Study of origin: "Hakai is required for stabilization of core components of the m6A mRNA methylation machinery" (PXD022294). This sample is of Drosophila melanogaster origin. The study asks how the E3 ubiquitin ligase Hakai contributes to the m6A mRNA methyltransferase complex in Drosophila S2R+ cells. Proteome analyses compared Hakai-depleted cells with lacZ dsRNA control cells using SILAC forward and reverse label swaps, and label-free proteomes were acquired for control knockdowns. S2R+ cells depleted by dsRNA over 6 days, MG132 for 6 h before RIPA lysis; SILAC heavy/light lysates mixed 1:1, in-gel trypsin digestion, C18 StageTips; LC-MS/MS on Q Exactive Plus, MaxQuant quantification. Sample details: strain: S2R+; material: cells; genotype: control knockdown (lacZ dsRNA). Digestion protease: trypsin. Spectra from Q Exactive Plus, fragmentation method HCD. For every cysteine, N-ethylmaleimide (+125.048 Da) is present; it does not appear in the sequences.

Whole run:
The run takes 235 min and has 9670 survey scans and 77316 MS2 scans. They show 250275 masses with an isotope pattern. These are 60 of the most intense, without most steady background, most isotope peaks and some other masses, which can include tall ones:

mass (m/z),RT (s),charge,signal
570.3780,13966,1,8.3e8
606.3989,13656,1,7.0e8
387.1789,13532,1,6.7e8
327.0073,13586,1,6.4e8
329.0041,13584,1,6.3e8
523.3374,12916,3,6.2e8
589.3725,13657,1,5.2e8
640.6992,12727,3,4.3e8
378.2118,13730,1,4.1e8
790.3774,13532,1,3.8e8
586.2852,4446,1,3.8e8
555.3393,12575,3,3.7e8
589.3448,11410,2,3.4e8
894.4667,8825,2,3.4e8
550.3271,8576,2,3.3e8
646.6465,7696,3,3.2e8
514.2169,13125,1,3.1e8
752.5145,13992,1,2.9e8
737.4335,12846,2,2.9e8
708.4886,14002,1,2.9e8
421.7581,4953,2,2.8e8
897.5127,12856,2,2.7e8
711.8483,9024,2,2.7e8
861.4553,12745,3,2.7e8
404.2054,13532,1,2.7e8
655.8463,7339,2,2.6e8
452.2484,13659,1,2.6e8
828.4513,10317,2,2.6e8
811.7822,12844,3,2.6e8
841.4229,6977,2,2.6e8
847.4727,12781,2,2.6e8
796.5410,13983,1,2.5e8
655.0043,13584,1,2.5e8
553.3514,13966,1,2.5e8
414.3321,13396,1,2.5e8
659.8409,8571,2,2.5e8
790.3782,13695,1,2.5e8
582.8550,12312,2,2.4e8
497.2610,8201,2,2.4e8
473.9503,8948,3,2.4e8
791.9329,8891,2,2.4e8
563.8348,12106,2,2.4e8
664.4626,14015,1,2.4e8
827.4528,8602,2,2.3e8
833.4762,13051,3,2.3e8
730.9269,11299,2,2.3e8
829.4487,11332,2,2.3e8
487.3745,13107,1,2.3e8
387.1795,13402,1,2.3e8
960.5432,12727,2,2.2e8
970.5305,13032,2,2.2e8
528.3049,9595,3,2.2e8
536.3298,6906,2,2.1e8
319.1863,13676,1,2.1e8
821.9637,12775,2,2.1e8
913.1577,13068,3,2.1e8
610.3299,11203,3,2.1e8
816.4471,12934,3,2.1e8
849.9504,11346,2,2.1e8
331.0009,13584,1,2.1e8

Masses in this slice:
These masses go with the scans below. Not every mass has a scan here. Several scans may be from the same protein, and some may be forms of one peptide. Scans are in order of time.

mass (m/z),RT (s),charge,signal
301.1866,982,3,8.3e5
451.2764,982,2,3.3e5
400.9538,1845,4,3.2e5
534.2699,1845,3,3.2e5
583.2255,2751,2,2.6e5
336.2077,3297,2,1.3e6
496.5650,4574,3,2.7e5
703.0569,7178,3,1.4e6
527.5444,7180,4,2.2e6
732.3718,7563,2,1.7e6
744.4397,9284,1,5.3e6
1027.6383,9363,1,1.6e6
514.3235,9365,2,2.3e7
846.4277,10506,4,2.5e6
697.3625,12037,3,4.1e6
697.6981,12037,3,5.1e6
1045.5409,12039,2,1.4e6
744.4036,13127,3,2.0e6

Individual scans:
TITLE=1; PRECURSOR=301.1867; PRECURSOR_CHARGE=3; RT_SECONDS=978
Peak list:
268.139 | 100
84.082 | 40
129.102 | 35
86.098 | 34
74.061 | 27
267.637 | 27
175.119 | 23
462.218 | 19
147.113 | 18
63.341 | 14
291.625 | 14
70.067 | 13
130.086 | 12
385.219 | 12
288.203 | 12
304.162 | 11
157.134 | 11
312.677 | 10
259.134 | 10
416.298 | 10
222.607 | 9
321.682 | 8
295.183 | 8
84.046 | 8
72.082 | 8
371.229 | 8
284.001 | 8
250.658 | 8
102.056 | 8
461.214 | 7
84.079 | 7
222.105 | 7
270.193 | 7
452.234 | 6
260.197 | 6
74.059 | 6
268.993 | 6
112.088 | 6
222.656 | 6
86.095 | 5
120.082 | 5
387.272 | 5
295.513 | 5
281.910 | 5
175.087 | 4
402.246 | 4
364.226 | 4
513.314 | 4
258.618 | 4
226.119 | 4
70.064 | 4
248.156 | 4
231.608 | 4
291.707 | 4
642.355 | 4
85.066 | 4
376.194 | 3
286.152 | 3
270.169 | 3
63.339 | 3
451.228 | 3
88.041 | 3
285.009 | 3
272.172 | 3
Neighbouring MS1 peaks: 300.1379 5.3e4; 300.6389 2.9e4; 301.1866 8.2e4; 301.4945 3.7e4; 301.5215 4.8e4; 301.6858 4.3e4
Hits:
#1 RLDKEIK - 98%
From: Dynamin-like GTPase OPA1, mitochondrial (opa1-like-RA, E8NH94)
Labelled peaks:
* 74.06 = y1²⁺
* 84.05 = imm. E-H2O
* 84.08 = imm. K-NH3
* 86.10 = imm. L/I
* 88.04 = imm. D
* 102.06 = imm. E
* 112.09 = imm. R-NH3
* 129.10 = y1-H2O
* 130.09 = y1-NH3
* 147.11 = y1
* 248.16 = b4-H2O²⁺
* 250.66 = y4-NH3²⁺
* 260.20 = y2
* 270.19 = b2
* 295.18 = precursor-H2O³⁺
* 295.51 = precursor-NH3³⁺
* 312.68 = b5-H2O²⁺
* 321.68 = b5²⁺
* 371.23 = y3-H2O
* 385.22 = b3
* 513.31 = b4
* 642.36 = b5

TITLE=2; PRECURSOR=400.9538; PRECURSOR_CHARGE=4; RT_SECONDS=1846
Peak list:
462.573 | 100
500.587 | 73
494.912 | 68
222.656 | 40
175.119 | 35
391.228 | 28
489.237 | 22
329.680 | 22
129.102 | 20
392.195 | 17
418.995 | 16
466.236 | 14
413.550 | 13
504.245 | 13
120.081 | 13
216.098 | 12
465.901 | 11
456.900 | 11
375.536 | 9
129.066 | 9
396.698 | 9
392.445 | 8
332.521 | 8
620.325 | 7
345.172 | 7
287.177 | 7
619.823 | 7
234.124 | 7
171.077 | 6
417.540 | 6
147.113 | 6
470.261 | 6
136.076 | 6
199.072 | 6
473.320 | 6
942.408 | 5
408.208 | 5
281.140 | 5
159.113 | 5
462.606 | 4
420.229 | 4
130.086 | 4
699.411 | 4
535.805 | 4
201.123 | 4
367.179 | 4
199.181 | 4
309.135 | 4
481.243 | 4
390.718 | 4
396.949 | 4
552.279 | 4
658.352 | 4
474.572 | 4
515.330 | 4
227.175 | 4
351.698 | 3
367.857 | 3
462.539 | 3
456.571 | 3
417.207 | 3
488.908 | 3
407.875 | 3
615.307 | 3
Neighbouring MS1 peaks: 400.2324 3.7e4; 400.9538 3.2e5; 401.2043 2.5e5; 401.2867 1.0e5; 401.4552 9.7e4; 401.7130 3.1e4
Hits:
#1 TNFNERHEEIRR - 99%
From: Large ribosomal subunit protein eL8 (RpL7A, P46223)
Labelled peaks:
* 120.08 = imm. F
* 175.12 = y1
* 199.07 = b2-NH3
* 216.10 = b2
* 222.66 = y3²⁺
* 287.18 = y4²⁺
* 332.52 = y7³⁺
* 351.70 = y5²⁺
* 375.54 = y8³⁺
* 396.70 = precursor-NH3⁴⁺
* 396.95 = precursor-NH3⁴⁺ 13C
* 413.55 = y9³⁺
* 420.23 = y6²⁺
* 462.57 = y10³⁺
* 500.59 = y11³⁺
* 619.82 = y9²⁺
* 620.33 = y9²⁺ 13C

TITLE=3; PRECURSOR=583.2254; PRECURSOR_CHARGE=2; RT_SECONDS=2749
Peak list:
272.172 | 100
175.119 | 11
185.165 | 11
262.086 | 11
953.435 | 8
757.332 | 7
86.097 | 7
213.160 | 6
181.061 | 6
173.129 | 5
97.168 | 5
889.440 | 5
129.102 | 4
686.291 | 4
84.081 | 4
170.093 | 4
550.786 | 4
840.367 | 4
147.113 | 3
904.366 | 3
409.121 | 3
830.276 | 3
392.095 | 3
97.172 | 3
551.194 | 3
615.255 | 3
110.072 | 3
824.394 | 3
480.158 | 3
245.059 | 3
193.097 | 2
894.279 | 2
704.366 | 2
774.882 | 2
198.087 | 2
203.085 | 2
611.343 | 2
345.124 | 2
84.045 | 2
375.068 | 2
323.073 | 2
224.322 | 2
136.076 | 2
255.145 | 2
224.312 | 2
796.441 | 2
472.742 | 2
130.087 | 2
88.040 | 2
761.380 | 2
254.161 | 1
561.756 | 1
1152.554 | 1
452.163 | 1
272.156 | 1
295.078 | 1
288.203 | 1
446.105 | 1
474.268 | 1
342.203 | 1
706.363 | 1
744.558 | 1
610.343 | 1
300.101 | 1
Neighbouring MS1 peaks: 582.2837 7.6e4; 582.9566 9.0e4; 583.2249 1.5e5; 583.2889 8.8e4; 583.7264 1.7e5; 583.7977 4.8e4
Hits:
#1 NM(ox)M(ox)AACDPR - 99%
From: Tubulin beta-1 chain (betaTub56D, Q24560) (or a close relative)
Labelled peaks:
* 88.04 = imm. D
* 175.12 = y1
* 198.09 = b2-CH4SO
* 245.06 = b2-NH3
* 254.16 = y2-H2O
* 255.15 = y2-NH3
* 262.09 = b2
* 272.17 = y2
* 295.08 = M(ox)M(ox) internal
* 300.10 = AC internal
* 345.12 = b3-CH4SO
* 392.10 = b3-NH3
* 409.12 = b3
* 452.16 = a4
* 480.16 = b4
* 551.19 = b5
* 615.26 = y4
* 686.29 = y5
* 757.33 = y6
* 830.28 = b7-CH4SO
* 840.37 = y7-CH4SO
* 894.28 = b7
* 904.37 = y7

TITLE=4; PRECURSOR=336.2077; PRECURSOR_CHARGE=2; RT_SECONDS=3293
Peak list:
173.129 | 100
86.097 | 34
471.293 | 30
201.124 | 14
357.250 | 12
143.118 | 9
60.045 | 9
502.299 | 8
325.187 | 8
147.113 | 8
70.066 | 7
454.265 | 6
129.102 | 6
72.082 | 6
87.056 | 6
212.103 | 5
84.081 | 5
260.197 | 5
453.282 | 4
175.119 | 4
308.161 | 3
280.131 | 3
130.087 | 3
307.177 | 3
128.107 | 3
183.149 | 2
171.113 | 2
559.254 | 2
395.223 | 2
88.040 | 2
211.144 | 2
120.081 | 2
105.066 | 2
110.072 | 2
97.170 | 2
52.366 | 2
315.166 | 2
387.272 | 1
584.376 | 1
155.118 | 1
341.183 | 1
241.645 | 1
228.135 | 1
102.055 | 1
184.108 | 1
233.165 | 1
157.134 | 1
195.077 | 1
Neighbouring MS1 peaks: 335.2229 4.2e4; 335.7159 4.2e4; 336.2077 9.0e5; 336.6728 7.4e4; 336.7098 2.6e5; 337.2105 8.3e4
Hits:
#1 SIGPLGK - 30%
From: TRAF3-interacting protein 1 (IFT54, Q9VFL0), if the peptide is right
Labelled peaks:
* 60.05 = a1
* 70.07 = imm. P
* 84.08 = imm. K-NH3
* 86.10 = imm. L/I
* 129.10 = y1-H2O
* 130.09 = y1-NH3
* 143.12 = IG-CO internal
* 147.11 = y1
* 171.11 = IG internal
* 173.13 = a2
* 183.15 = PL-CO internal
* 201.12 = b2
* 211.14 = PL internal
* 325.19 = GPLG internal
* 454.27 = y5-NH3
* 471.29 = y5
* 584.38 = y6

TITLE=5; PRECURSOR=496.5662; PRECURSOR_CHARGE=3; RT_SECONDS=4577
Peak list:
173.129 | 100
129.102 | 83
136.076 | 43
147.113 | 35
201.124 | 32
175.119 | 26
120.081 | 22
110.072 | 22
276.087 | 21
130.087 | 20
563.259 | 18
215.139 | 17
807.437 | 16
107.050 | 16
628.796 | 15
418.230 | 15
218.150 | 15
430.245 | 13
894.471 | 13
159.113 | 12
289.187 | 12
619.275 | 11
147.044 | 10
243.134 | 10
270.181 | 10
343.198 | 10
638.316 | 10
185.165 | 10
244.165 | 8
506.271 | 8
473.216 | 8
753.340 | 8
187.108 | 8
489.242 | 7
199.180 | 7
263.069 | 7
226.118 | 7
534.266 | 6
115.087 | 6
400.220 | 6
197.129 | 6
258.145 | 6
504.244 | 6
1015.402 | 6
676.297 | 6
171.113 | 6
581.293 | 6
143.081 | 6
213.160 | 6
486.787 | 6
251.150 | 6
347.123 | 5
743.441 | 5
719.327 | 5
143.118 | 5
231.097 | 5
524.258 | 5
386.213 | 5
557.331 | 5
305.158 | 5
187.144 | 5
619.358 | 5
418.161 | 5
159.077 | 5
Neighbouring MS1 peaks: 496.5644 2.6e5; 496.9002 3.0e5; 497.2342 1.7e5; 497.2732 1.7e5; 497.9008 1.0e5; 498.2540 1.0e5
Hits: no confident match

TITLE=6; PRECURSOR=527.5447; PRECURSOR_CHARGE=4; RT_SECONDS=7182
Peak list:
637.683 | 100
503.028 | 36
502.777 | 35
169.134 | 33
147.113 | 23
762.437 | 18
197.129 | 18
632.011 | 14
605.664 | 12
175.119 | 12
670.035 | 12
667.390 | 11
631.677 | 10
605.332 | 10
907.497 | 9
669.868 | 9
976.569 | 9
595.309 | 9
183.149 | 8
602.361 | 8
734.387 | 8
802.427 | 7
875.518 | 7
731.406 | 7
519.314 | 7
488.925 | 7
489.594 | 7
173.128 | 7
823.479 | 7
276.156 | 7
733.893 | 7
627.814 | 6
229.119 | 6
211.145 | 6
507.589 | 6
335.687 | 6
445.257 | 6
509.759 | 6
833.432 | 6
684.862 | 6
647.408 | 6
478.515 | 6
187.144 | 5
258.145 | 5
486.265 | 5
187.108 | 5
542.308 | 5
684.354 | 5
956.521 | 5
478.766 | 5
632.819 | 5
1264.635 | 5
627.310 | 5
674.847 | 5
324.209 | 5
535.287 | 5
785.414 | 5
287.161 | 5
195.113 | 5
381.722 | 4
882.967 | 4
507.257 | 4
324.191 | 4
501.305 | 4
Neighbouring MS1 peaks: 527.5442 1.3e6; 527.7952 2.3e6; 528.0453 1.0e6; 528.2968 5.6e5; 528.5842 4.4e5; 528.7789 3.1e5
Hits:
#1 VPPPIHQFSQTLDKTTAVK - 99%
From: Large ribosomal subunit protein eL8 (RpL7A, P46223)
Labelled peaks:
* 147.11 = y1
* 169.13 = a2
* 183.15 = PI-CO internal
* 195.11 = PP internal
* 197.13 = b2
* 211.15 = PI internal
* 229.12 = LD internal
* 324.21 = y6²⁺
* 381.72 = y7²⁺
* 445.26 = PPIH internal
* 478.52 = y17⁴⁺
* 478.77 = y17⁴⁺ 13C
* 501.31 = y5-H2O
* 502.78 = y18⁴⁺
* 503.03 = y18⁴⁺ 13C
* 519.31 = y5
* 535.29 = y14³⁺
* 542.31 = PPPIH internal
* 605.33 = y16³⁺
* 605.66 = y16³⁺ 13C
* 637.68 = y17³⁺
* 647.41 = y6
* 669.87 = y12²⁺
* 670.04 = y18³⁺
* 733.89 = y13²⁺
* 762.44 = y7
* 802.43 = y14²⁺
* 875.52 = y8
* 907.50 = y16²⁺
* 976.57 = y9

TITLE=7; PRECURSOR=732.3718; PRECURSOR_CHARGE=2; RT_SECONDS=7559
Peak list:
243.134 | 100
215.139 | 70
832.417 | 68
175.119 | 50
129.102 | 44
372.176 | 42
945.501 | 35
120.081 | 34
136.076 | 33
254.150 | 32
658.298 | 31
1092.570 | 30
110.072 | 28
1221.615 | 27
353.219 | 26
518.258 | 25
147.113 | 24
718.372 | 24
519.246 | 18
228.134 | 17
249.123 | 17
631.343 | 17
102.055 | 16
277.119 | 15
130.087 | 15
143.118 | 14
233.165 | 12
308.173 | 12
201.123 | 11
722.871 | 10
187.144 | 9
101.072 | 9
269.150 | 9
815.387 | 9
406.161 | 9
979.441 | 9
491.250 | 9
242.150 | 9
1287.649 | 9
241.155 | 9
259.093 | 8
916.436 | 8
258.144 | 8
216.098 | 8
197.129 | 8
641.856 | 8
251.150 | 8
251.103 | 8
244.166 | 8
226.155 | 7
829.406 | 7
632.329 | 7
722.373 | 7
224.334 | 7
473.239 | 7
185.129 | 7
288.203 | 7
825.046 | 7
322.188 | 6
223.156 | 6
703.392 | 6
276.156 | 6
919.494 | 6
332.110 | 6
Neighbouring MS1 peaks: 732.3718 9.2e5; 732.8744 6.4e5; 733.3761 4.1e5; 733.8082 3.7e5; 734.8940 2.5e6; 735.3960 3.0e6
Hits:
#1 LEEFINSLNQEK - 99%
From: Dynamin-like GTPase OPA1, mitochondrial (opa1-like-RA, E8NH94)
Labelled peaks:
* 101.07 = imm. Q
* 102.06 = imm. E
* 120.08 = imm. F
* 129.10 = y1-H2O
* 130.09 = y1-NH3
* 147.11 = y1
* 201.12 = SL internal
* 215.14 = a2
* 228.13 = IN internal
* 243.13 = b2
* 249.12 = EF-CO internal
* 258.14 = y2-H2O
* 259.09 = EE internal
* 276.16 = y2
* 277.12 = EF internal
* 372.18 = b3
* 406.16 = EEF internal
* 491.25 = a4
* 518.26 = y4
* 519.25 = b4
* 631.34 = y5
* 632.33 = b5
* 718.37 = y6
* 815.39 = b7-H2O
* 832.42 = y7
* 945.50 = y8
* 1092.57 = y9
* 1221.62 = y10

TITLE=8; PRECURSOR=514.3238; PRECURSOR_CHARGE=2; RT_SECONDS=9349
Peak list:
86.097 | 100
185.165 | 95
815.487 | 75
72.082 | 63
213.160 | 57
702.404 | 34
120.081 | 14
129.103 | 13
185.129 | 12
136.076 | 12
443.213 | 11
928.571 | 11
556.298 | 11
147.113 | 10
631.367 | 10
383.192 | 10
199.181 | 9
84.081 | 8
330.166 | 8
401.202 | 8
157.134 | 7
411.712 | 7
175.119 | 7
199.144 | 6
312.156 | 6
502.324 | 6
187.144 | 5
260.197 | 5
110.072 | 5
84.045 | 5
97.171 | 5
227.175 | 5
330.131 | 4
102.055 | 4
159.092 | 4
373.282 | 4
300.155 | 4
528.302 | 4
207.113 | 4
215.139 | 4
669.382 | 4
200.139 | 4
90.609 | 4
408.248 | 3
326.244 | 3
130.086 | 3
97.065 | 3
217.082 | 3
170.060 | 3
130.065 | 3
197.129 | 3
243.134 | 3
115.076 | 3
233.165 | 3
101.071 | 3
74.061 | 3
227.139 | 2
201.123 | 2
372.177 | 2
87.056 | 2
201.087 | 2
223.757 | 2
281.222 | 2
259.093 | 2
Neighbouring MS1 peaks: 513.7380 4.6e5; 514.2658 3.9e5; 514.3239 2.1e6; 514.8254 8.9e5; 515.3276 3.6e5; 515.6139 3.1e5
Hits:
#1 VLLAEELIK - 99%
From: Dynamin-like GTPase OPA1, mitochondrial (opa1-like-RA, E8NH94)
Labelled peaks:
* 72.08 = imm. V
* 84.05 = imm. E-H2O
* 84.08 = imm. K-NH3
* 86.10 = imm. L/I
* 102.06 = imm. E
* 129.10 = y1-H2O
* 130.09 = y1-NH3
* 147.11 = y1
* 157.13 = LA-CO internal
* 185.13 = LA internal
* 185.17 = a2
* 199.18 = LL-CO internal
* 201.09 = AE internal
* 213.16 = b2
* 215.14 = EL-CO internal
* 227.18 = LL internal
* 243.13 = EL internal
* 259.09 = EE internal
* 260.20 = y2
* 326.24 = b3
* 330.13 = AEE internal
* 372.18 = EEL internal
* 373.28 = y3
* 408.25 = y7²⁺
* 443.21 = LAEE internal
* 502.32 = y4
* 631.37 = y5
* 702.40 = y6
* 815.49 = y7
* 928.57 = y8

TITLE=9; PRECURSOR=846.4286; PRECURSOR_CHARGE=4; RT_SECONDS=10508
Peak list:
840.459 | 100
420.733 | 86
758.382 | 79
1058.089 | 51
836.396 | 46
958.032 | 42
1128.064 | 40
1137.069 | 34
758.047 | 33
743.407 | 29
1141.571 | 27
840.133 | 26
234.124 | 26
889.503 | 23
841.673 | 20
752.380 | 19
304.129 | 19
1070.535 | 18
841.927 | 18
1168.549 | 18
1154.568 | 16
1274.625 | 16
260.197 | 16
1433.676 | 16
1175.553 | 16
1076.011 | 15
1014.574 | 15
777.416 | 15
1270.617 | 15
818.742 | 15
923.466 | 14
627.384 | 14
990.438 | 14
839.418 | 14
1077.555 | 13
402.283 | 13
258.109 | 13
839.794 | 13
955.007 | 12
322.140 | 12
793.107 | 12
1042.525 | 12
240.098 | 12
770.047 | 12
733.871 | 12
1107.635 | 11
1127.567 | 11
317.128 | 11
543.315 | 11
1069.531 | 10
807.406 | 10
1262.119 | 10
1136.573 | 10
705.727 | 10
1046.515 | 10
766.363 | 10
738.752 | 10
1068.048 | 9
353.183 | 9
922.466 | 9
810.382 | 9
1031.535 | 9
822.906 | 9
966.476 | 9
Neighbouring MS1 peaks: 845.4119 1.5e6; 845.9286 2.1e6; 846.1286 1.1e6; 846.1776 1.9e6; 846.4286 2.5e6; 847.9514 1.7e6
Hits: no reliable match

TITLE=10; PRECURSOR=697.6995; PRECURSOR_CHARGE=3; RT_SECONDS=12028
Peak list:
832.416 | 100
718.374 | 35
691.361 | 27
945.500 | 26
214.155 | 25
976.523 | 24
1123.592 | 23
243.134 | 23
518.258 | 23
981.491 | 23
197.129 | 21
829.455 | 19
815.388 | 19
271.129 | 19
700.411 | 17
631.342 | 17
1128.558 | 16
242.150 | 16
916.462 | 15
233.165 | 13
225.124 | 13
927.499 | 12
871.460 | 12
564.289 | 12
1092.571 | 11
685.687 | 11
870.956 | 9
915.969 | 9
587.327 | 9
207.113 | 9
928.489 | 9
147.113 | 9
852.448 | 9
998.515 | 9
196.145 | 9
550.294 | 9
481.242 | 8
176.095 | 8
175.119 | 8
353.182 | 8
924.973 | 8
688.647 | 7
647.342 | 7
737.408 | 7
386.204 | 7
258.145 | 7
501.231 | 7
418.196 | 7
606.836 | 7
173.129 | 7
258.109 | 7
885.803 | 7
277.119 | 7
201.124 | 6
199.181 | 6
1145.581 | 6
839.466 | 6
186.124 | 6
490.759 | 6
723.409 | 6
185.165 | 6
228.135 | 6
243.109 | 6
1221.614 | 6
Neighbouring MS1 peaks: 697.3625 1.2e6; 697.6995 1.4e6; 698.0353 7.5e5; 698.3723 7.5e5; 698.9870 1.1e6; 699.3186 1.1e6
Hits:
#1 QIQEKLEEFINSLNQEK with an M+1 precursor - 99%
From: Dynamin-like GTPase OPA1, mitochondrial (opa1-like-RA, E8NH94)
Labelled peaks:
* 147.11 = y1
* 173.13 = SL-CO internal
* 201.12 = SL internal
* 214.16 = a2
* 225.12 = b2-NH3
* 228.14 = IN internal
* 242.15 = b2
* 243.11 = NQ internal
* 243.13 = LE internal
* 258.11 = QE internal
* 258.15 = y2-H2O
* 277.12 = EF internal
* 353.18 = b3-NH3
* 386.20 = y3-H2O
* 481.24 = b4-H2O
* 490.76 = b8-H2O²⁺
* 501.23 = y4-NH3
* 518.26 = y4
* 564.29 = b9-H2O²⁺
* 631.34 = y5
* 691.36 = precursor-H2O³⁺
* 718.37 = y6
* 723.41 = b6-NH3
* 815.39 = y7-NH3
* 832.42 = y7
* 852.45 = b7-NH3
* 915.97 = y15-H2O²⁺
* 916.46 = y15-NH3²⁺
* 924.97 = y15²⁺
* 927.50 = y8-H2O
* 945.50 = y8
* 981.49 = b8-NH3
* 998.52 = b8
* 1092.57 = y9
* 1128.56 = b9-NH3
* 1145.58 = b9
* 1221.61 = y10

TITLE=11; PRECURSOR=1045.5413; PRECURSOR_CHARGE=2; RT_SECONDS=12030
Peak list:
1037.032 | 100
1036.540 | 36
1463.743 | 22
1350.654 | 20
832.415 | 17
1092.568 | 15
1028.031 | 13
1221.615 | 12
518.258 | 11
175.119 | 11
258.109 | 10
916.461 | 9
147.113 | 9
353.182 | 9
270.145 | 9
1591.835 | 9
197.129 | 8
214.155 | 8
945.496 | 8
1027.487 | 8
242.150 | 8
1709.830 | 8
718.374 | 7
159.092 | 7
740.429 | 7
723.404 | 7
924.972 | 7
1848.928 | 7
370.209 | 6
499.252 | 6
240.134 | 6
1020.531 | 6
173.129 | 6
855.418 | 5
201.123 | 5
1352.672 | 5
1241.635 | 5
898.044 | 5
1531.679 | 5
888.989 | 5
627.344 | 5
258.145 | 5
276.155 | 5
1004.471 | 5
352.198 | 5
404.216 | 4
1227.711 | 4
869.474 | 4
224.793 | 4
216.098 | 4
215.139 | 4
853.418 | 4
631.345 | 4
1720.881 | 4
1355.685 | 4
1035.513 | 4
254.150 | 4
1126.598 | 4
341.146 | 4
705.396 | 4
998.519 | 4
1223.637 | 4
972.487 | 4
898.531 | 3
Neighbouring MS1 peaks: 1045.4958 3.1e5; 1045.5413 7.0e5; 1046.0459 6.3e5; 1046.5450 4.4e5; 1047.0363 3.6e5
Compared with scan 7, the neutral mass is about 626.34 Da heavier. Shared peaks include scan 7's y2, y4, y5, y6, y7, y8, y9 and y10. Moved by the same mass: that scan's b2 to 869.47 (b7 here), b3 to 998.52 (b8 here).
Hits:
#1 QIQEKLEEFINSLNQEK - 99%
From: Dynamin-like GTPase OPA1, mitochondrial (opa1-like-RA, E8NH94)
Labelled peaks:
* 147.11 = y1
* 173.13 = SL-CO internal
* 201.12 = SL internal
* 214.16 = a2
* 242.15 = b2
* 258.11 = QE internal
* 258.15 = y2-H2O
* 276.16 = y2
* 352.20 = b3-H2O
* 353.18 = b3-NH3
* 370.21 = b3
* 404.22 = y3
* 499.25 = b4
* 518.26 = y4
* 627.34 = b5
* 631.35 = y5
* 718.37 = y6
* 723.40 = b6-NH3
* 740.43 = b6
* 832.42 = y7
* 869.47 = b7
* 916.46 = y15-NH3²⁺
* 924.97 = y15²⁺
* 945.50 = y8
* 972.49 = b16²⁺
* 998.52 = b8
* 1036.54 = precursor-H2O²⁺
* 1037.03 = precursor-NH3²⁺
* 1092.57 = y9
* 1221.62 = y10
* 1241.64 = b10-NH3
* 1350.65 = y11
* 1355.69 = b11-NH3
* 1463.74 = y12
* 1591.84 = y13
* 1720.88 = y14
* 1848.93 = y15

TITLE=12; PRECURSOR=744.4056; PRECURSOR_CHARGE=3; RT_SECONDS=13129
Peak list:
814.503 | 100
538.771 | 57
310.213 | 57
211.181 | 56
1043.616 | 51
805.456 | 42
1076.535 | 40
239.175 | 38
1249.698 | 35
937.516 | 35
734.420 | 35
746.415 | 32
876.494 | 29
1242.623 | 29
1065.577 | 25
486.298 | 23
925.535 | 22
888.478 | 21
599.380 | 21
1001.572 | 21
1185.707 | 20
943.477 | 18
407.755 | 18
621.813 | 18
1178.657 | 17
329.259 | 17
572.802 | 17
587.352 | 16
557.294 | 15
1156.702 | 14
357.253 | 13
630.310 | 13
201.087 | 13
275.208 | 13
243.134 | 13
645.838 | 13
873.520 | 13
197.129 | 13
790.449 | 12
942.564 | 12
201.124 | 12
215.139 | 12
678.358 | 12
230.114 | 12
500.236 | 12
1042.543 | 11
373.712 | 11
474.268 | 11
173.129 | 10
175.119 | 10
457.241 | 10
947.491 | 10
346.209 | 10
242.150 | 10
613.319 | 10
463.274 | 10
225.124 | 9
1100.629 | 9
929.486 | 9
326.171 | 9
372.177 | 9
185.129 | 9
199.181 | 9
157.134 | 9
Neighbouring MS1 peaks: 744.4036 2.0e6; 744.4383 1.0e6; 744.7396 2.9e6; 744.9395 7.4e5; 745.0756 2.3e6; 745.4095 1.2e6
Hits:
#1 (ac)-SLEQLKSDVAELAAFLQQAK - 99%
From: Calcyclin-binding protein (Dmel\CG3226, Q9W3Y3)
Labelled peaks:
* 201.12 = y2-NH3
* 215.14 = a2
* 225.12 = b2-H2O
* 243.13 = b2
* 346.21 = y3
* 372.18 = b3
* 457.24 = y4-NH3
* 474.27 = y4
* 500.24 = b4
* 557.29 = b10²⁺
* 587.35 = y5
* 613.32 = b5
* 621.81 = b11²⁺
* 678.36 = b12²⁺
* 734.42 = y6
* 805.46 = y7
* 876.49 = y8
* 943.48 = b8
* 1042.54 = b9
* 1242.62 = b11

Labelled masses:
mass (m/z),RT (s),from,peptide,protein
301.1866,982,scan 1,RLDKEIK,opa1-like-RA
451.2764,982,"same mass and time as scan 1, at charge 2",RLDKEIK,opa1-like-RA
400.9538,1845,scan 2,TNFNERHEEIRR,RpL7A
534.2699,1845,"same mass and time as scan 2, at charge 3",TNFNERHEEIRR,RpL7A
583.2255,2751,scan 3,NM(ox)M(ox)AACDPR,betaTub56D (or a close relative)
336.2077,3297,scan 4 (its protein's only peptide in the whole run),SIGPLGK (only a guess),"IFT54, if the peptide is right (rests on one peptide)"
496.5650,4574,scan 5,no label,-
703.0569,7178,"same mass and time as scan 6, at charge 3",VPPPIHQFSQTLDKTTAVK,RpL7A
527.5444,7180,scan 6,VPPPIHQFSQTLDKTTAVK,RpL7A
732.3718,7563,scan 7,LEEFINSLNQEK,opa1-like-RA
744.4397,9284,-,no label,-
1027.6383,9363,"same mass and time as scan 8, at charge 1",VLLAEELIK,opa1-like-RA
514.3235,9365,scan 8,VLLAEELIK,opa1-like-RA
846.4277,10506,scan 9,no label,-
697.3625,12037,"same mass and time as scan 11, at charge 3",QIQEKLEEFINSLNQEK,opa1-like-RA
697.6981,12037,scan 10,QIQEKLEEFINSLNQEK with an M+1 precursor,opa1-like-RA
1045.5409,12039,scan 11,QIQEKLEEFINSLNQEK,opa1-like-RA
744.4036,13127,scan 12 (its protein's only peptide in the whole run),(ac)-SLEQLKSDVAELAAFLQQAK,Calcyclin-binding protein (Q9W3Y3) (rests on one peptide)

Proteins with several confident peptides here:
- Scans 1, 7, 8, 10 and 11: 4 peptides of Dynamin-like GTPase OPA1, mitochondrial (opa1-like-RA, E8NH94). These scans cover residues 914-920, 942-950 and 953-969 of its 969 residues.
- Scans 2 and 6: 2 peptides of Large ribosomal subunit protein eL8 (RpL7A, P46223). These scans cover residues 81-99 and 229-240 of its 271 residues.